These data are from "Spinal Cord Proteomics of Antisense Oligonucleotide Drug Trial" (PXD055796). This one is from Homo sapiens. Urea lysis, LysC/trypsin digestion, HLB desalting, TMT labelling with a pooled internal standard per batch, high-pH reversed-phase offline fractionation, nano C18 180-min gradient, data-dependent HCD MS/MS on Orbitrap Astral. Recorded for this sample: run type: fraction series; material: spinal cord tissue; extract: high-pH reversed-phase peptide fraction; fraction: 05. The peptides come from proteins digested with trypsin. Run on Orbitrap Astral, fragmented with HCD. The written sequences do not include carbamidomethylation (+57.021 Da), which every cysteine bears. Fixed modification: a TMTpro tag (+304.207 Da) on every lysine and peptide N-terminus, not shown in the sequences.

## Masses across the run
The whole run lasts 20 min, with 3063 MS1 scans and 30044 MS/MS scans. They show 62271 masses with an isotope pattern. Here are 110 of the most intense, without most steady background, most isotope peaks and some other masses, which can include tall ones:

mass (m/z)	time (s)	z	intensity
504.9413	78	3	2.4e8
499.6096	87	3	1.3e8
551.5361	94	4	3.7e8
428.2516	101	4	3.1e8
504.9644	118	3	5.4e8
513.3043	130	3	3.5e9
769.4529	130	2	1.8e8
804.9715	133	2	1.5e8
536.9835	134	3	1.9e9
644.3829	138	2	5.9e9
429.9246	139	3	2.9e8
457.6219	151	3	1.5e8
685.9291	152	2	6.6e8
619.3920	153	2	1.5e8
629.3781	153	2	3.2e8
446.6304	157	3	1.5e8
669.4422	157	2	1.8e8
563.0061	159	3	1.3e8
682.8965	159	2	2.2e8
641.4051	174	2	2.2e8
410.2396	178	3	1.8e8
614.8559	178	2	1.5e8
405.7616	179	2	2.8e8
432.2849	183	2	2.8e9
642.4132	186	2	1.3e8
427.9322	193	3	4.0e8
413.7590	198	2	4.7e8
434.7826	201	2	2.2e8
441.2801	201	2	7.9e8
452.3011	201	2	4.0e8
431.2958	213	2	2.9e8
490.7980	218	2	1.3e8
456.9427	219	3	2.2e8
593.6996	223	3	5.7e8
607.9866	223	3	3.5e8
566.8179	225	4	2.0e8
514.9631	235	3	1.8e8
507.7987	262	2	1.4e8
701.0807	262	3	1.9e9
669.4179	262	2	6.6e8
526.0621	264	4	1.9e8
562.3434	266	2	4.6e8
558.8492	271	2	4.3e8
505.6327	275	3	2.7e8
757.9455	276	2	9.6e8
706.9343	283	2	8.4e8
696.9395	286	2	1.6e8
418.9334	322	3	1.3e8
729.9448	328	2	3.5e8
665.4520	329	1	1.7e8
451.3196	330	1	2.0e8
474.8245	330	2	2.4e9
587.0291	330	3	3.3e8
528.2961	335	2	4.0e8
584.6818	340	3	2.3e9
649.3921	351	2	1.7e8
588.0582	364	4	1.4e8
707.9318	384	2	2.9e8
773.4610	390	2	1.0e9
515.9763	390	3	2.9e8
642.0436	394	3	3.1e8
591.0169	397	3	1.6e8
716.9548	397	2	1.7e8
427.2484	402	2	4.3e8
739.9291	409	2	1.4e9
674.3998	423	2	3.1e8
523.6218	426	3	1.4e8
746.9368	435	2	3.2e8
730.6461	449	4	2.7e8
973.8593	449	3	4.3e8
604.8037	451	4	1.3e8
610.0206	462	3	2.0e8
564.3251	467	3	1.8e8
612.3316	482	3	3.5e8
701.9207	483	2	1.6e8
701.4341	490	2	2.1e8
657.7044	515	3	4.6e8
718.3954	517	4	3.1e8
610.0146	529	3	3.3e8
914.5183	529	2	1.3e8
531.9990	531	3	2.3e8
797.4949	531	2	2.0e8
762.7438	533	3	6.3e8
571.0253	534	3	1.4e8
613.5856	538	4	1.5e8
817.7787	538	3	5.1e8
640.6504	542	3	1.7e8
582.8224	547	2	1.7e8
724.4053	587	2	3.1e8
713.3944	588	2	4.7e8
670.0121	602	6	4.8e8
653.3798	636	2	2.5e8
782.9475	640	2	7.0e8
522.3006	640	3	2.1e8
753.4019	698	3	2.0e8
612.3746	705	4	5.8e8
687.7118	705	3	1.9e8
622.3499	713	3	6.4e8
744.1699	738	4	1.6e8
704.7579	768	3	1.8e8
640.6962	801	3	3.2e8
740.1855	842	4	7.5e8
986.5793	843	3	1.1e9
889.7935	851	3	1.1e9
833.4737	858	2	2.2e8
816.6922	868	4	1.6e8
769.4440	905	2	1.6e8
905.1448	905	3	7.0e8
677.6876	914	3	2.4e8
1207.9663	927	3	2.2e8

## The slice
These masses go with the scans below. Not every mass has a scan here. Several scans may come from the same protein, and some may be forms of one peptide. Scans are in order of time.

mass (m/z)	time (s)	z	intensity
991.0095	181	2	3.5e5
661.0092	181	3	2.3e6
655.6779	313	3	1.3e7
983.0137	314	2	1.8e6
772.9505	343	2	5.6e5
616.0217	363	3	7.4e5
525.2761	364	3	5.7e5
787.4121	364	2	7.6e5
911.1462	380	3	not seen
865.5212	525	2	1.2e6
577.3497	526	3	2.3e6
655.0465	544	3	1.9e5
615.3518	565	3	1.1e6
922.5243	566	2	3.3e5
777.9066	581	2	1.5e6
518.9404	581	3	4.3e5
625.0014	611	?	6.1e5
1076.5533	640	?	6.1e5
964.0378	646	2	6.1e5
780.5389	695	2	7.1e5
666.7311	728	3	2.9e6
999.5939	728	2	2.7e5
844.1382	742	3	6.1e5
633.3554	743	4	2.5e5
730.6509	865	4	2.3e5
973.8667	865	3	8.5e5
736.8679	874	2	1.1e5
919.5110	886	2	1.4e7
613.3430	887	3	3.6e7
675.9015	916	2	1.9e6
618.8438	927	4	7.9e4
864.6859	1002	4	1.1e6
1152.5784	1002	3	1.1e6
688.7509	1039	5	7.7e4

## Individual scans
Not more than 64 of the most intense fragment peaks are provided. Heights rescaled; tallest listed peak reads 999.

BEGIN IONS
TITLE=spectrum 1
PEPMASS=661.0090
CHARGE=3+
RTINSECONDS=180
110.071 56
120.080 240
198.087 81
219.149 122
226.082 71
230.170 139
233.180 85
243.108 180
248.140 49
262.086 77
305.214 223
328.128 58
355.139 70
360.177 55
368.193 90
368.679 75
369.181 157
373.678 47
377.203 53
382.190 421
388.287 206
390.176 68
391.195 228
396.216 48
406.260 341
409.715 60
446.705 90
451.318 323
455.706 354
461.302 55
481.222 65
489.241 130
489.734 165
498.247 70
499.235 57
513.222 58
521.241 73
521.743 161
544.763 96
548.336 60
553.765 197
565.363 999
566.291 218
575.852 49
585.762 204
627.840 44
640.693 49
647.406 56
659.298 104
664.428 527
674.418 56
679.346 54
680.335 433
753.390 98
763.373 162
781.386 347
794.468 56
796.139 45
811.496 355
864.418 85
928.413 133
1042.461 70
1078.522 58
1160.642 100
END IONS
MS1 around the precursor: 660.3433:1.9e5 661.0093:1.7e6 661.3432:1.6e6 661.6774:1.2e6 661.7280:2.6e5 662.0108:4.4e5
Putative IDs:
  TCNTM(ox)NQFVNK: 99%
Fragment ions: 565.363 y2; 664.428 y3; 680.335 b3; 811.496 y4; 781.386 b4; 406.260 b1; 451.318 y1; 120.080 imm(F); 305.214 tag ion; 566.291 b2; 243.108 internal NQ; 763.373 b4-H2O; 928.413 b5; 489.241 internal NQFV; 753.390 a4; 864.418 b5-CH4SO; 262.086 internal M(ox)N; 1042.461 b6; 390.176 internal NQF; 548.336 y2-NH3; 647.406 y3-NH3; 794.468 y4-NH3

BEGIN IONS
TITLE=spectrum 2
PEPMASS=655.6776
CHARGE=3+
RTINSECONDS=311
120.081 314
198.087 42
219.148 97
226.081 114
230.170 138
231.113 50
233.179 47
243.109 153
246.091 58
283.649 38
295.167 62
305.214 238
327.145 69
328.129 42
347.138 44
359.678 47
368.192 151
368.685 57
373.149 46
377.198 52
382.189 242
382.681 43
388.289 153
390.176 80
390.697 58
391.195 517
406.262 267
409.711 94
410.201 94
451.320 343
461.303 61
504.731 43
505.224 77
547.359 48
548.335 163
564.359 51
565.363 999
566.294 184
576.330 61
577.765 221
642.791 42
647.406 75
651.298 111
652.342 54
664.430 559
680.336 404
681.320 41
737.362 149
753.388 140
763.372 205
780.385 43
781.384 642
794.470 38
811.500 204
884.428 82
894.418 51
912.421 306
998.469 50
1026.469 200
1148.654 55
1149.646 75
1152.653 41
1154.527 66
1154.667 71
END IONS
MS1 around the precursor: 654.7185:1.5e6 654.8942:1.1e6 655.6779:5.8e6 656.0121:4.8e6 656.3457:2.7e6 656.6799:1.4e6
Against scan 1, the neutral mass is about 15.99 Da lighter. Shared peaks include that scan's b1, b2, b3, b4, y1, y2, y3 and y4. Moved by the same mass: scan 1's b5 to 912.421, b6 to 1026.469.
Putative IDs:
  TCNTMNQFVNK: 99%
Fragment ions: 565.363 y2; 781.384 b4; 664.430 y3; 680.336 b3; 451.320 y1; 120.081 imm(F); 912.421 b5; 406.262 b1; 305.214 tag ion; 763.372 b4-H2O; 811.500 y4; 1026.469 b6; 566.294 b2; 548.335 y2-NH3; 243.109 internal NQ; 753.388 a4; 884.428 a5; 390.176 internal NQF; 647.406 y3-NH3; 1154.527 b7; 246.091 internal MN; 652.342 a3; 894.418 b5-H2O; 998.469 a6; 347.138 internal NTM; 780.385 y10²⁺; 794.470 y4-NH3

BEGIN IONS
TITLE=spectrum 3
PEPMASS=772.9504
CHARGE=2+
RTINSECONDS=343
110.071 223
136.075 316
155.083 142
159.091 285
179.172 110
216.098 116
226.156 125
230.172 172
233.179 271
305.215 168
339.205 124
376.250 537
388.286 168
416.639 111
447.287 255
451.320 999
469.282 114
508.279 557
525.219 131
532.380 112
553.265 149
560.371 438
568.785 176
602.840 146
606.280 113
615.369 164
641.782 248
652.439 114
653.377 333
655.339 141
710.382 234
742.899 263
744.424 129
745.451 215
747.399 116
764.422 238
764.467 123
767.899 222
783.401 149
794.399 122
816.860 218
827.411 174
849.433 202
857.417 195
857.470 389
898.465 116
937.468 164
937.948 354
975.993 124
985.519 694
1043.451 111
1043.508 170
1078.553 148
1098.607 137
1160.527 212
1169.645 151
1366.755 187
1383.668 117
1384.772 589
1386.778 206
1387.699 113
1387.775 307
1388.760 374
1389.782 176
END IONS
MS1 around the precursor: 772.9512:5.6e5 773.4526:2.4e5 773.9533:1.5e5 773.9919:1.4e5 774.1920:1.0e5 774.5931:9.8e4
Putative IDs:
  AAIADYQGK: 90%
Fragment ions: 451.320 y1; 985.519 y6; 376.250 b1; 560.371 b3; 136.075 imm(Y); 447.287 b2; 305.215 tag ion; 1169.645 y8; 1098.607 y7; 532.380 a3

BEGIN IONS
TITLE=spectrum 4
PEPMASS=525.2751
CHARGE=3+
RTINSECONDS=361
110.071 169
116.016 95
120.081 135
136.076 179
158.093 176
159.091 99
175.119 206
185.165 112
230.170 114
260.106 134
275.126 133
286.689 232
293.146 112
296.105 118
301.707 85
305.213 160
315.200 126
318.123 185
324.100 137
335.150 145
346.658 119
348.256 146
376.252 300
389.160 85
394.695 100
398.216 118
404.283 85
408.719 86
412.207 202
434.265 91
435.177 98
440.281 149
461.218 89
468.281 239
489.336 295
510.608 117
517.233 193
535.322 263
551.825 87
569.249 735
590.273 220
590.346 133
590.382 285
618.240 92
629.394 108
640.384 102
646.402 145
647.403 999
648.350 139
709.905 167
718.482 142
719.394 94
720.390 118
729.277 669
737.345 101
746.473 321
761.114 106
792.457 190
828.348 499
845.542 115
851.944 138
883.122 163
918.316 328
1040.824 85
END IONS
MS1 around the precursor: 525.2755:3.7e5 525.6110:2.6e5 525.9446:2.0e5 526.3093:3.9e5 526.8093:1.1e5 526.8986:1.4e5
Putative IDs:
  AITGVVCYACR: 99%
Fragment ions: 647.403 b4; 569.249 y4; 729.277 y5; 828.348 y6; 746.473 b5; 376.252 b1; 489.336 b2; 590.382 b3; 175.119 y1; 318.123 y2-NH3; 136.076 imm(Y); 158.093 y1-NH3; 305.213 tag ion; 348.256 a1; 335.150 y2; 718.482 a5; 324.100 internal CY; 260.106 internal VC; 296.105 internal CY-CO; 845.542 b6; 629.394 b4-H2O; 389.160 y3-NH3

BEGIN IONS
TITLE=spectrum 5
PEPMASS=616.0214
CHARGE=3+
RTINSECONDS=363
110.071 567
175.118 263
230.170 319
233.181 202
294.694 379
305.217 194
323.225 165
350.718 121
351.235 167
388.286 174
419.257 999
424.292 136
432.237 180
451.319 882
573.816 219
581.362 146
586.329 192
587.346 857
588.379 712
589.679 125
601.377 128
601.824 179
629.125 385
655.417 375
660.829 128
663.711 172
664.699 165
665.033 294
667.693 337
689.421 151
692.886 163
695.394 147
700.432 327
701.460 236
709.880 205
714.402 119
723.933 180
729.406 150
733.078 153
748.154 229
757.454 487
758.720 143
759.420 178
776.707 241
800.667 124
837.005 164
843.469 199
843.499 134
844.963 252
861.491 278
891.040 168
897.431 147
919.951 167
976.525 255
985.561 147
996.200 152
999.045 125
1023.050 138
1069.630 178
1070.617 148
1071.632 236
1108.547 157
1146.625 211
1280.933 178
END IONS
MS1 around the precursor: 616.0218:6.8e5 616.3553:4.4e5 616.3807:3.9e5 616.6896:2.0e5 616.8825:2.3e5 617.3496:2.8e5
Putative IDs:
  NPALGIDCLHK: 99%
Fragment ions: 419.257 b1; 451.319 y1; 587.346 b3; 588.379 y2; 110.071 imm(H); 757.454 b5; 294.694 y2²⁺; 700.432 b4; 861.491 y4; 976.525 y5; 701.460 y3; 573.816 y7²⁺; 1146.625 y7; 351.235 y3²⁺; 985.561 b7; 714.402 y10²⁺

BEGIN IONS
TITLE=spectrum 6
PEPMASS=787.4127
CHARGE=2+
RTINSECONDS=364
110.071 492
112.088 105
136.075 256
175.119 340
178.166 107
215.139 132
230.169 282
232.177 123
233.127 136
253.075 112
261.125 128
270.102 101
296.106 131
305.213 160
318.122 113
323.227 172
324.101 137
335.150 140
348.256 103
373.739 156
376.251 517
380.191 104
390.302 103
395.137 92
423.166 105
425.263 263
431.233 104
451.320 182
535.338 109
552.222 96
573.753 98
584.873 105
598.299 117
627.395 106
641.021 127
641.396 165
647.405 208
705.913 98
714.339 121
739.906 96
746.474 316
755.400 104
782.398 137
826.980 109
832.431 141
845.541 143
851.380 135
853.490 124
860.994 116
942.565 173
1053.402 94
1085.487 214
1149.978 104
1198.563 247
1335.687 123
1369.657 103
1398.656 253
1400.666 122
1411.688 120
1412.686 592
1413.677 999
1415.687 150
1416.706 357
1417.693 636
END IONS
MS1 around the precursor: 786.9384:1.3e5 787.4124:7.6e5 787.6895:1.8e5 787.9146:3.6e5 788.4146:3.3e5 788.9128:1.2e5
The same neutral mass as scan 4, at another charge and at about the same time. Shared peaks include that scan's b1, b4, b5, b6, y1 and y2.
Putative IDs:
  AITGVVCYACR: 99%
Fragment ions: 376.251 b1; 175.119 y1; 746.474 b5; 136.075 imm(Y); 1198.563 y10; 1085.487 y9; 647.405 b4; 305.213 tag ion; 845.541 b6; 335.150 y2; 318.122 y2-NH3; 112.088 imm(R-NH3); 348.256 a1; 552.222 y4-NH3; 395.137 internal CYA

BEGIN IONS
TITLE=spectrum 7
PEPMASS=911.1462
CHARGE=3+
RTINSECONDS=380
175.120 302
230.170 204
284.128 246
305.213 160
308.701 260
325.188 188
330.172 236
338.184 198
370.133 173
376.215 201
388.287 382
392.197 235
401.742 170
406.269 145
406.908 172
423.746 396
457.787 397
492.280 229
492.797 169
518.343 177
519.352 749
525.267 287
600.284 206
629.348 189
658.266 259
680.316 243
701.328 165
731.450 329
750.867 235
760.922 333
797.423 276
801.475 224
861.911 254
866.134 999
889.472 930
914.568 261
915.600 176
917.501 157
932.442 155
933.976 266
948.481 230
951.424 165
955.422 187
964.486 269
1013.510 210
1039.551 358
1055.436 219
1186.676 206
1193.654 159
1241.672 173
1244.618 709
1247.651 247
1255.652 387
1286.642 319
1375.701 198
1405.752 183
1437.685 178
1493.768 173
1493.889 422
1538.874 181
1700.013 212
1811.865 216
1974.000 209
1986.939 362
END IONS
Putative IDs:
  TLPNAICVGAGDKPM(ox)NEYR as its M+1 isotope: 80%
  TLPNAICVGAGDKP(ox)MNEYR as its M+1 isotope: 5%
The site of the modification is ambiguous.
Fragment ions (top candidate): 519.352 b2; 175.120 y1; 914.568 b6; 750.867 y10²⁺; 801.475 b5; 338.184 y2; 629.348 y7²⁺; 1493.768 y11-CH4SO; 406.269 b1

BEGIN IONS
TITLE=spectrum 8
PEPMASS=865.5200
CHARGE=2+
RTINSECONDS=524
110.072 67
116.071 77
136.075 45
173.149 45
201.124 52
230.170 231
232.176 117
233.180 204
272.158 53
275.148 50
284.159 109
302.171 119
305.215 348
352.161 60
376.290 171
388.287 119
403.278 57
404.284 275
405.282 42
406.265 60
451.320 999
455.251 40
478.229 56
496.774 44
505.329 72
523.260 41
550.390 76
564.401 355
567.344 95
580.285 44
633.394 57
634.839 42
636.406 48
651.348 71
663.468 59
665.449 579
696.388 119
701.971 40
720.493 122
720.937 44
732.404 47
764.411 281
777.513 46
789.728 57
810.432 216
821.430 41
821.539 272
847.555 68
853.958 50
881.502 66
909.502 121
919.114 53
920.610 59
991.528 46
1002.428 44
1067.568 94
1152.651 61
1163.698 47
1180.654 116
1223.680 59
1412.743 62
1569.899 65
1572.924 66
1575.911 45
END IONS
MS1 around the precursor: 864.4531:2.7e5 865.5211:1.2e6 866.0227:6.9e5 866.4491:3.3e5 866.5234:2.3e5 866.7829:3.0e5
Putative IDs:
  VYENVTGLVK: 99%
Fragment ions: 451.320 y1; 305.215 tag ion; 404.284 b1; 821.539 y5; 810.432 b4; 376.290 a1; 720.493 y4; 909.502 b5; 696.388 b3; 1180.654 b8; 567.344 b2; 1067.568 b7; 550.390 y2; 881.502 a5; 1152.651 a8; 663.468 y3; 920.610 y6; 272.158 internal TGL; 1163.698 y8; 136.075 imm(Y)

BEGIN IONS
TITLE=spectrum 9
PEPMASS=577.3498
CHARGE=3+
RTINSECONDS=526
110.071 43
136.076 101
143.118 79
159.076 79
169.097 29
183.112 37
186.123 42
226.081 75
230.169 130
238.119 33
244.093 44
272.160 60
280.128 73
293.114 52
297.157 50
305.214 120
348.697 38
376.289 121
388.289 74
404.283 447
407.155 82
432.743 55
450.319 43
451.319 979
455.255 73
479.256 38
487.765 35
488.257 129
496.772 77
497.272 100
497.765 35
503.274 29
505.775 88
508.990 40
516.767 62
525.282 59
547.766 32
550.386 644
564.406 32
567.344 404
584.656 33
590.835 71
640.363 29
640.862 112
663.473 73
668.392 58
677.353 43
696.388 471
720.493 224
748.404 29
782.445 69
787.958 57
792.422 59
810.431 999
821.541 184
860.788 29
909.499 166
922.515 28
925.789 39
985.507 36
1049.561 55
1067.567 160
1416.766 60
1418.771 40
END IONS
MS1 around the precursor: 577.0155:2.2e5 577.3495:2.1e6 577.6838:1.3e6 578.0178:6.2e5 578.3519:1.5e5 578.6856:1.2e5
Same neutral mass as scan 8, at another charge and at about the same time. Shared peaks include that scan's b4, b5, b7, y1, y2, y3, y4 and y5.
Putative IDs:
  VYENVTGLVK: 99%
Fragment ions: 810.431 b4; 451.319 y1; 550.386 y2; 696.388 b3; 404.283 b1; 567.344 b2; 720.493 y4; 821.541 y5; 909.499 b5; 1067.567 b7; 376.289 a1; 305.214 tag ion; 136.076 imm(Y); 407.155 internal YEN; 159.076 internal TG; 226.081 internal EN-H2O; 663.473 y3; 272.160 internal TGL; 792.422 b4-H2O; 668.392 a3; 1049.561 b7-H2O; 293.114 internal YE; 244.093 internal EN

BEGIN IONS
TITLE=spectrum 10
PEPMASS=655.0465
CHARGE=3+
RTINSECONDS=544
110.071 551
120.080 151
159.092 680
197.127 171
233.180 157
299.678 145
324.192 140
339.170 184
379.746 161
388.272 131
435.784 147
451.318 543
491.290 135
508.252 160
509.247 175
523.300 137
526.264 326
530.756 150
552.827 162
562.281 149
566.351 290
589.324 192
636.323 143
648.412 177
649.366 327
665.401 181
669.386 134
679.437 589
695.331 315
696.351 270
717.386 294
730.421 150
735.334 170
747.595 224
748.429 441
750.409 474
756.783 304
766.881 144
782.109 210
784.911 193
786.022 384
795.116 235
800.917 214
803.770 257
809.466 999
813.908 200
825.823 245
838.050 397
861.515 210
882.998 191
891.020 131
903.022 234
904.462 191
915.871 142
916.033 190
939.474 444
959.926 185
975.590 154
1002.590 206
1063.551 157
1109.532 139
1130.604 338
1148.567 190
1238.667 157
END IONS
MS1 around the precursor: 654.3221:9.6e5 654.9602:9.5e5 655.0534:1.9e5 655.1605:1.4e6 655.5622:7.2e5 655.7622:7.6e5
Putative IDs:
  WASVLREHIDK as its M+1 isotope: 90%
Fragment ions: 159.092 imm(W); 679.437 y3; 110.071 imm(H); 451.318 y1; 748.429 b4; 649.366 b3; 566.351 y2; 861.515 b5; 730.421 b4-H2O; 491.290 b1

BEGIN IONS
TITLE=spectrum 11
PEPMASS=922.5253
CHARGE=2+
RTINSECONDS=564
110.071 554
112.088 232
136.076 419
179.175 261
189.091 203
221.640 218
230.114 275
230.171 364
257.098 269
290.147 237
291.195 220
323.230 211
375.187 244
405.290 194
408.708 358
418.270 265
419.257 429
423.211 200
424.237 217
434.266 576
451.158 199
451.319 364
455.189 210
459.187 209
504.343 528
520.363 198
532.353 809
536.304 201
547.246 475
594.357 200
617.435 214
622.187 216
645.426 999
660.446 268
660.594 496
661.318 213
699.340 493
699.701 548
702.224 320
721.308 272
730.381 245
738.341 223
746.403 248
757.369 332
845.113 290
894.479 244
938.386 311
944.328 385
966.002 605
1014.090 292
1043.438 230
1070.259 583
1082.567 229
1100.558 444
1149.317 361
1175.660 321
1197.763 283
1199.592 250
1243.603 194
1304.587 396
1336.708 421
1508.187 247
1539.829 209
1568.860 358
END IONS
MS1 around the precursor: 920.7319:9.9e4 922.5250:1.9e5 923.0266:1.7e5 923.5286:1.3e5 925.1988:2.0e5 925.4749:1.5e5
Putative IDs:
  NILVFGEDGSGK: 90%
Fragment ions: 645.426 b3; 504.343 a2; 1100.558 y8; 419.257 b1; 1336.708 b10; 451.319 y1; 617.435 a3

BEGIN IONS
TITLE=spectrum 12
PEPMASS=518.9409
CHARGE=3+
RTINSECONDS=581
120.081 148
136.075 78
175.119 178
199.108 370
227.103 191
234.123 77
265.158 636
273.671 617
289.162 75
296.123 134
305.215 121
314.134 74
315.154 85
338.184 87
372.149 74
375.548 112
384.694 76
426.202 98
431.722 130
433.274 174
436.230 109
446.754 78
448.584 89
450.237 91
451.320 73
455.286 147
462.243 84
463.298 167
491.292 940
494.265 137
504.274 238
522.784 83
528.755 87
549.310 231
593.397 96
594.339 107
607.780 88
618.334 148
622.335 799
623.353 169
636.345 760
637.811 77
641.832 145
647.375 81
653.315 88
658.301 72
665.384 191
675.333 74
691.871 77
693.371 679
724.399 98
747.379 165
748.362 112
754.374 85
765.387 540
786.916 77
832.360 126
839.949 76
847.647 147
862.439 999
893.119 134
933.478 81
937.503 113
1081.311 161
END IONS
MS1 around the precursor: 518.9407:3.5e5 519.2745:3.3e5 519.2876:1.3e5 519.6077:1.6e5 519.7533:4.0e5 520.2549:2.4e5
Putative IDs:
  WMAPESINFR: 99%
Fragment ions: 862.439 y7; 491.292 b1; 622.335 b2; 636.345 y5; 693.371 b3; 765.387 y6; 199.108 internal PE-CO; 549.310 y4; 227.103 internal PE; 175.119 y1; 463.298 a1; 747.379 y6-H2O; 120.081 imm(F); 618.334 y5-H2O; 296.123 internal PES-H2O; 431.722 y7²⁺; 305.215 tag ion; 748.362 y6-NH3; 436.230 y3; 594.339 a2; 933.478 y8; 314.134 internal PES

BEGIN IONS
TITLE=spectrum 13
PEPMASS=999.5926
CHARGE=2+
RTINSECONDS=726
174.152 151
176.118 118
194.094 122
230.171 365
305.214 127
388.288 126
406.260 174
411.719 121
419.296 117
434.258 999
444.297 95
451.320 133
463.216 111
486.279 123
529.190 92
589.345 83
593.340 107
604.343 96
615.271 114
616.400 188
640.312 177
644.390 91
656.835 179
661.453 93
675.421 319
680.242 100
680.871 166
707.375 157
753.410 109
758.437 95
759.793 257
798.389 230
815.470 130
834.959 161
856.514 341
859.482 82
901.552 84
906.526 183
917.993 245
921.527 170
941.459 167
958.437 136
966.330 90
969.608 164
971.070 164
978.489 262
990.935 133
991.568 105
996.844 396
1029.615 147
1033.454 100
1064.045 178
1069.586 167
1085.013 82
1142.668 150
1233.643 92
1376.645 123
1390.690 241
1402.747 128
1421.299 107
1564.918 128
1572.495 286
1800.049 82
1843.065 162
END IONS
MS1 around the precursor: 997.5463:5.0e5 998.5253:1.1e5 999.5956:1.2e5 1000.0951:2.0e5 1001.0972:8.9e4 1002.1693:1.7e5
Putative IDs:
  EPLNTIGLIYEK: 99%
Fragment ions: 434.258 b1; 856.514 y4; 616.400 a3; 406.260 a1; 969.608 y5; 1142.668 b8; 451.320 y1; 1564.918 y11; 305.214 tag ion; 758.437 b4; 644.390 b3; 859.482 b5

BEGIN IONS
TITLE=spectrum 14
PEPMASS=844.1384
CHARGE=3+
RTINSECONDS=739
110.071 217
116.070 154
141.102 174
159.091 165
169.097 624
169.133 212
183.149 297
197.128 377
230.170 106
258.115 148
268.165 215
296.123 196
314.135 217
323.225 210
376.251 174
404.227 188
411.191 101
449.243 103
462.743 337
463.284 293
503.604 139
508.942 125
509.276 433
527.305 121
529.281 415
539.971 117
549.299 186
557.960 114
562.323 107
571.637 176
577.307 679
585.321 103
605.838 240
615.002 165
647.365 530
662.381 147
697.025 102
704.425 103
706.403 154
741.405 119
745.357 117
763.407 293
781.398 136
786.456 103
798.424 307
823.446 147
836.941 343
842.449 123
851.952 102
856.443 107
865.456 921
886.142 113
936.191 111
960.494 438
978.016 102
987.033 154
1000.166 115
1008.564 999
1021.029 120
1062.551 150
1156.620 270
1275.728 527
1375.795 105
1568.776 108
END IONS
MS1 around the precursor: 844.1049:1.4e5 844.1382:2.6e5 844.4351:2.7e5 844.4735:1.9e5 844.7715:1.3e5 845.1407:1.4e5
Putative IDs:
  ASPSPTDPVVPAVPIGPPPAGFR: 90%
Fragment ions: 1008.564 y10; 647.365 b4; 1275.728 y13; 960.494 b7; 798.424 y8; 463.284 b2; 1156.620 b9; 314.135 internal PTD; 268.165 internal VPA; 296.123 internal PTD-H2O; 376.251 b1; 781.398 y8-NH3; 741.405 y7

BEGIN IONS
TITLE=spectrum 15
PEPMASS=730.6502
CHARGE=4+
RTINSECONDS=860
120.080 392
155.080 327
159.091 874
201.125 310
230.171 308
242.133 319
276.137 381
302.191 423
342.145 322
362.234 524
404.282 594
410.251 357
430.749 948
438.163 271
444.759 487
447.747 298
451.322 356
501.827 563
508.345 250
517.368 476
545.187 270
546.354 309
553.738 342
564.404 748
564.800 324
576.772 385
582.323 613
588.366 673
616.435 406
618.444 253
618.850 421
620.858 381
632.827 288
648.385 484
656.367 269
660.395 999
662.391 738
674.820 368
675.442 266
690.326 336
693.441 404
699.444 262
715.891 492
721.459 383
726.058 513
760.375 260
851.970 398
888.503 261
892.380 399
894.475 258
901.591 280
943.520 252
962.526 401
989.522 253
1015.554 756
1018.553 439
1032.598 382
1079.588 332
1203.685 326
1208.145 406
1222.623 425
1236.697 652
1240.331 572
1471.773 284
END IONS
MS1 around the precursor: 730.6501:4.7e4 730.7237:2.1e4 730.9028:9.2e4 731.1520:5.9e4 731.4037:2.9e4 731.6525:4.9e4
Putative IDs:
  VLVWVTDGGSSDPVGPPMQELK: 90%
Fragment ions: 159.091 imm(W); 564.404 y2; 404.282 b1; 517.368 b2; 616.435 b3; 693.441 y3; 451.322 y1; 1203.685 y8; 901.591 b5; 675.442 y3-H2O

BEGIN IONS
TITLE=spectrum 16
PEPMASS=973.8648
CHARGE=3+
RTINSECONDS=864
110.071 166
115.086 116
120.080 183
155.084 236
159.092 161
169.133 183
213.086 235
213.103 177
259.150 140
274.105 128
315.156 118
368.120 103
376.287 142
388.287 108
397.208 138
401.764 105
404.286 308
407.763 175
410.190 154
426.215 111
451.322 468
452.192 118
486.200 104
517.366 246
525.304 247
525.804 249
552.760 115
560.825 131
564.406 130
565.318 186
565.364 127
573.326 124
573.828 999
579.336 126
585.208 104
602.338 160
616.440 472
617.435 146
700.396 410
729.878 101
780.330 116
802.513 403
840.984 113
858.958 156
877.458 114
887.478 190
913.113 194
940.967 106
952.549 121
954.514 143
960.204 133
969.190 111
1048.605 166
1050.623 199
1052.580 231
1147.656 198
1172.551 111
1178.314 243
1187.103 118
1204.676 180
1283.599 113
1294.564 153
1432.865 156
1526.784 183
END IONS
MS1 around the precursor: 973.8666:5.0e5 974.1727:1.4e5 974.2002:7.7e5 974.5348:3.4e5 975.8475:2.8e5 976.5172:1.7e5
The same neutral mass as scan 15, in a different charge state and at about the same time. Recurring here: that scan's b1, b2, b3, y1 and y2.
Putative IDs:
  VLVWVTDGGSSDPVGPPMQELK: 99%
Fragment ions: 573.828 y7²⁺; 616.440 b3; 451.322 y1; 700.396 y10²⁺; 802.513 b4; 404.286 b1; 525.804 y6²⁺ 13C; 525.304 y6²⁺; 517.366 b2; 565.318 y7-NH3²⁺; 159.092 imm(W); 602.338 y8²⁺; 376.287 a1; 564.406 y2; 274.105 internal TDG; 952.549 y5; 486.200 internal PMQE

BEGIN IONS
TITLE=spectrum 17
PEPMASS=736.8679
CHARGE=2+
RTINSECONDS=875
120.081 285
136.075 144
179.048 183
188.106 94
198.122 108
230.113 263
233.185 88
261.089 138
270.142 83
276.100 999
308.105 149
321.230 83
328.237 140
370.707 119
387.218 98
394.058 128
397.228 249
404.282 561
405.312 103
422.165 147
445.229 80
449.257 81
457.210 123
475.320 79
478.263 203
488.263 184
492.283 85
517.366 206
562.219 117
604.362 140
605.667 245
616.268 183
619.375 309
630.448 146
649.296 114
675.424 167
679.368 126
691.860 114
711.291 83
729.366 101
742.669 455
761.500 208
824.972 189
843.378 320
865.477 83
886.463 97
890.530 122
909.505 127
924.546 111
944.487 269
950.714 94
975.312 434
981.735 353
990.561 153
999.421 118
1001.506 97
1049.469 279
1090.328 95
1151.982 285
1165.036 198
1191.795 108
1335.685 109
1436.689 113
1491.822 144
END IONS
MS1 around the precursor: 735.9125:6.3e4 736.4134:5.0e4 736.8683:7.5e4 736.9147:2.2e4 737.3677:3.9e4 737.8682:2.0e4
Putative IDs:
  VLIMEFCPC: 99%
Fragment ions: 276.100 y2; 404.282 b1; 120.081 imm(F); 517.366 b2; 179.048 y1; 630.448 b3; 890.530 b5

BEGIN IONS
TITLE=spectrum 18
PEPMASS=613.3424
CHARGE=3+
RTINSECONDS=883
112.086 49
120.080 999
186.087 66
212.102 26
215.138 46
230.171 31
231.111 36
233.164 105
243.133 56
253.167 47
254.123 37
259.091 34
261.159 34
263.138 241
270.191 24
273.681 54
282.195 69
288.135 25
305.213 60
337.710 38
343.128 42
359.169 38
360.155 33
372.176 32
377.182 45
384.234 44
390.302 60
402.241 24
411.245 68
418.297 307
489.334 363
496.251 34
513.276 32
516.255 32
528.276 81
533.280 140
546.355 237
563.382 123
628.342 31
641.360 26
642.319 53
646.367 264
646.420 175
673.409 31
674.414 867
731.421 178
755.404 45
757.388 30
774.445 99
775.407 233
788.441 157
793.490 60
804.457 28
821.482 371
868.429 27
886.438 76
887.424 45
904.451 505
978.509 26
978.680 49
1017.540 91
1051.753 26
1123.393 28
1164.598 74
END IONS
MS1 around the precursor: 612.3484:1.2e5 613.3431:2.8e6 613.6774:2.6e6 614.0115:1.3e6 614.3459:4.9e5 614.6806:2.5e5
Putative IDs:
  LAGQFLEELRNPF: 99%
Fragment ions: 120.080 imm(F); 674.414 b4; 904.451 y7; 821.482 b5; 489.334 b2; 418.297 b1; 646.367 y5; 263.138 y2; 546.355 b3; 775.407 y6; 731.421 b10²⁺; 646.420 a4; 788.441 b11²⁺; 533.280 y4; 233.164 internal FL-CO; 1017.540 y8; 528.276 internal EELR; 886.438 y7-H2O; 1164.598 y9; 186.087 internal GQ; 305.213 tag ion; 793.490 a5; 390.302 a1; 243.133 internal LE; 112.086 imm(R-NH3); 215.138 internal LE-CO; 887.424 y7-NH3; 377.182 y3; 384.234 internal LRN; 359.169 y3-H2O; 261.159 internal FL; 259.091 internal EE; 360.155 y3-NH3; 372.176 internal LEE; 513.276 internal ELRN; 516.255 y4-NH3; 804.457 b5-NH3; 212.102 internal NP; 270.191 internal LR

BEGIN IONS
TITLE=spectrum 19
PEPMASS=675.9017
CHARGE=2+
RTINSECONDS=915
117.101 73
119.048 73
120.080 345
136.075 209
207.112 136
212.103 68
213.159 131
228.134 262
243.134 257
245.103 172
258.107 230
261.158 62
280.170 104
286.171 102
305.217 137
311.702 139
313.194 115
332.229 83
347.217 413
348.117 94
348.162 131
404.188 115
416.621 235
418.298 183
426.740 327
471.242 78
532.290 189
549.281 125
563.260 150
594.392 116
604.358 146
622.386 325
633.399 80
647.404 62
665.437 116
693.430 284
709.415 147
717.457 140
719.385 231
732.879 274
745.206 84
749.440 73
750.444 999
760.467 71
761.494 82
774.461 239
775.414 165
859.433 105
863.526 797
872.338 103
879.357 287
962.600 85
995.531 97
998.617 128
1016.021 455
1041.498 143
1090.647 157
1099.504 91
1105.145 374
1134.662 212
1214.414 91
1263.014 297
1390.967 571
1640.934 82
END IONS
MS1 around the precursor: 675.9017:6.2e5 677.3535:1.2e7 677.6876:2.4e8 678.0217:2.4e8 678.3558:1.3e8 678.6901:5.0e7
Putative IDs:
  LGFAGLVQEI: 99%
Fragment ions: 750.444 b5; 863.526 b6; 120.080 imm(F); 622.386 b3; 693.430 b4; 243.134 y2-H2O; 418.298 b1; 1090.647 b8; 594.392 a3; 962.600 b7; 471.242 y4-NH3

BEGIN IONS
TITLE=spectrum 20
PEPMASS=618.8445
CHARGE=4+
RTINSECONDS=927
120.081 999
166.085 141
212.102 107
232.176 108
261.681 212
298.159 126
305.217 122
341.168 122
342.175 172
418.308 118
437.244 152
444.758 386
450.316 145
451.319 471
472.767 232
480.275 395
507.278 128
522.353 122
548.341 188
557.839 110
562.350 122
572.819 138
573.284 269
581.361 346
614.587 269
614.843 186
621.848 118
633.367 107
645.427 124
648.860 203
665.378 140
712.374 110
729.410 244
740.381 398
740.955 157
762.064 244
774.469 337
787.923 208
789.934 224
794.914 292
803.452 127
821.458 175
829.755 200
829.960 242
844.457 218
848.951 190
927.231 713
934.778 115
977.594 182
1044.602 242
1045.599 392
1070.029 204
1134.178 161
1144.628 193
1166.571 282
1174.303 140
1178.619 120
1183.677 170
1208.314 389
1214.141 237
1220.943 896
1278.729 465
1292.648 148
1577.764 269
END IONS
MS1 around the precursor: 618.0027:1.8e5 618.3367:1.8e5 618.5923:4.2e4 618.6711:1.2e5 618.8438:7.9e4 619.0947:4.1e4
Putative IDs:
  YIPSVLHDVEMVFDAK as its M+1 isotope: 99%
Fragment ions: 120.081 imm(F); 451.319 y1; 581.361 b2; 794.914 b11²⁺; 729.410 b10²⁺; 844.457 b12²⁺; 261.681 y2²⁺; 977.594 b6; 522.353 y2; 621.848 y8²⁺; 557.839 b7²⁺

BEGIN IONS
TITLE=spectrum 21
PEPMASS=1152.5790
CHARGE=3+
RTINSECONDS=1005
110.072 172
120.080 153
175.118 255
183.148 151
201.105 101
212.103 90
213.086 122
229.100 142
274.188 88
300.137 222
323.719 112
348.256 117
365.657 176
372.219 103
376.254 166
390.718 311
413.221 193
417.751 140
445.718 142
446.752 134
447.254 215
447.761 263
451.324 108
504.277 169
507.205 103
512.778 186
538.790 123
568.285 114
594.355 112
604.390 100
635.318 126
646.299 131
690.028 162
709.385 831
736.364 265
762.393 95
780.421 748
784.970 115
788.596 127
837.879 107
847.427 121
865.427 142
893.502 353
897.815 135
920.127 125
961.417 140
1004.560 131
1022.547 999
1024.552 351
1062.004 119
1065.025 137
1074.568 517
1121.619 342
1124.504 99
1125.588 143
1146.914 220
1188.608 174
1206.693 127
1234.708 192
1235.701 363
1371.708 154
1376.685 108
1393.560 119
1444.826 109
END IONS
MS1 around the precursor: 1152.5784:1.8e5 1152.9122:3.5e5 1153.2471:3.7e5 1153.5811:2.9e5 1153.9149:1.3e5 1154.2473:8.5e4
Putative IDs:
  AFADALEVIPM(ox)ALSENSGMNPIQTMTEVR: 85%
  AFADALEVIPMALSENSGM(ox)NPIQTMTEVR: 15%
The site of the modification is ambiguous.
Fragment ions (top candidate): 1022.547 b7; 709.385 b4; 780.421 b5; 1074.568 y9; 893.502 b6; 1121.619 b8; 736.364 y6; 175.118 y1; 1146.914 precursor-NH3³⁺; 1234.708 b9; 1188.608 y10; 504.277 y4; 376.254 b1; 120.080 imm(F); 635.318 y5; 348.256 a1; 594.355 b3; 1376.685 y12; 212.103 internal NP; 274.188 y2

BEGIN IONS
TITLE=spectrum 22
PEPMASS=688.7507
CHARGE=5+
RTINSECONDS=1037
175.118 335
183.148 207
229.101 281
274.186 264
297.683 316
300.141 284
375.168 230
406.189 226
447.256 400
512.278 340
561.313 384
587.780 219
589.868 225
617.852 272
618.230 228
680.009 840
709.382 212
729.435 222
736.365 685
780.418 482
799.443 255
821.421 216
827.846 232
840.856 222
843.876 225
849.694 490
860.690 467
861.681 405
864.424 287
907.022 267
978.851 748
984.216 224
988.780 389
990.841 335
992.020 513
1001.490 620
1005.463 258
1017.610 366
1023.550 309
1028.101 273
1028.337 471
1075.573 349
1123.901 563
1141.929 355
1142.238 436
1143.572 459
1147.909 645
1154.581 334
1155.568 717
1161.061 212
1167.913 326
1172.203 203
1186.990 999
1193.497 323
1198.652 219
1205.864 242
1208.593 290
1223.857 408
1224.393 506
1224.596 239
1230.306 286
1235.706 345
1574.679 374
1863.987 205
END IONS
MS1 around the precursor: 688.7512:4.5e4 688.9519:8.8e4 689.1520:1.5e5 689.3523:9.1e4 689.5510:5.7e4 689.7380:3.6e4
Relative to scan 21, the neutral mass is about 16.00 Da lighter. Recurring here: scan 21's b4, b5, y1, y2 and y6.
Putative IDs:
  AFADALEVIPMALSENSGMNPIQTMTEVR: 60%
Fragment ions: 736.365 y6; 780.418 b5; 175.118 y1; 864.424 y7; 274.186 y2; 709.382 b4

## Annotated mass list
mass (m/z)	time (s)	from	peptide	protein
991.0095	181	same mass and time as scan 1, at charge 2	TCNTM(ox)NQFVNK	COPS6
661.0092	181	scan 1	TCNTM(ox)NQFVNK	COPS6
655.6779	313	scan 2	TCNTMNQFVNK	COPS6
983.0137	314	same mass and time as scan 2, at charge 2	TCNTMNQFVNK	COPS6
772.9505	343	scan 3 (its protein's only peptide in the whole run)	AAIADYQGK	DNAH6 (rests on one peptide)
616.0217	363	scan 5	NPALGIDCLHK	CCT5
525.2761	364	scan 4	AITGVVCYACR	TBK1
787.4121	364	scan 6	AITGVVCYACR	TBK1
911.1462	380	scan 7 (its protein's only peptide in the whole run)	TLPNAICVGAGDKPM(ox)NEYR as its M+1 isotope (site uncertain)	DOCK2 (rests on one peptide)
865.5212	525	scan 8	VYENVTGLVK	PTK2
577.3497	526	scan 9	VYENVTGLVK	PTK2
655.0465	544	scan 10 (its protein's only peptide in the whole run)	WASVLREHIDK as its M+1 isotope	DYNC1LI2 (rests on one peptide)
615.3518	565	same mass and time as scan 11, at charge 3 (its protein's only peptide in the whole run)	NILVFGEDGSGK	DYNC1LI2 (rests on one peptide)
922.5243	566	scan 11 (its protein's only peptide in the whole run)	NILVFGEDGSGK	DYNC1LI2 (rests on one peptide)
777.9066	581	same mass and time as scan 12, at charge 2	WMAPESINFR	PTK2
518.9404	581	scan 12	WMAPESINFR	PTK2
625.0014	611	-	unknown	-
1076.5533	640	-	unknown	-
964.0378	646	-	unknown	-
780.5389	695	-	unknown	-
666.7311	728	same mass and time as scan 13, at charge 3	EPLNTIGLIYEK	TBK1
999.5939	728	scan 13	EPLNTIGLIYEK	TBK1
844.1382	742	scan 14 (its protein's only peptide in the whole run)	ASPSPTDPVVPAVPIGPPPAGFR	PC (rests on one peptide)
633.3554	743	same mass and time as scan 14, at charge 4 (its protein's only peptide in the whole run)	ASPSPTDPVVPAVPIGPPPAGFR	PC (rests on one peptide)
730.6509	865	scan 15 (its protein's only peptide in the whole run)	VLVWVTDGGSSDPVGPPMQELK	VWA1 (rests on one peptide)
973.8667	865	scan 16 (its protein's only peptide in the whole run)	VLVWVTDGGSSDPVGPPMQELK	VWA1 (rests on one peptide)
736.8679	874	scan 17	VLIMEFCPC	TBK1
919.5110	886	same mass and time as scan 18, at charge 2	LAGQFLEELRNPF	MOG
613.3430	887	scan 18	LAGQFLEELRNPF	MOG
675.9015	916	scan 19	LGFAGLVQEI	CCT5
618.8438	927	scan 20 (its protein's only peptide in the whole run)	YIPSVLHDVEMVFDAK as its M+1 isotope	DOCK2 (rests on one peptide)
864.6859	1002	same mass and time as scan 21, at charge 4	AFADALEVIPM(ox)ALSENSGMNPIQTMTEVR (site uncertain)	CCT5
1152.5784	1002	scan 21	AFADALEVIPM(ox)ALSENSGMNPIQTMTEVR (site uncertain)	CCT5
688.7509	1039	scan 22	AFADALEVIPMALSENSGMNPIQTMTEVR (uncertain)	CCT5, if the peptide is right

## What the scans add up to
- Scans 4, 6, 13 and 17: 3 peptides of Serine/threonine-protein kinase TBK1 (TBK1, Q9UHD2). These scans cover residues 83-91, 385-396 and 417-427 of its 729 residues.
- Scans 5, 19 and 21: 3 peptides of T-complex protein 1 subunit epsilon (CCT5, P48643). These scans cover residues 353-362, 450-478 and 486-496 of its 541 residues. Scan 22 may belong here too.
- Scans 7 and 20: 2 peptides of Dedicator of cytokinesis protein 2 (DOCK2, Q92608). These scans cover residues 459-477 and 798-813 of its 1830 residues.
- Scans 8, 9 and 12: 2 peptides of Focal adhesion kinase 1 (PTK2, Q05397). These scans cover residues 588-597 and 924-933 of its 1052 residues.
- Scans 10 and 11: 2 peptides of Cytoplasmic dynein 1 light intermediate chain 2 (DYNC1LI2, O43237). These scans cover residues 56-67 and 152-162 of its 492 residues.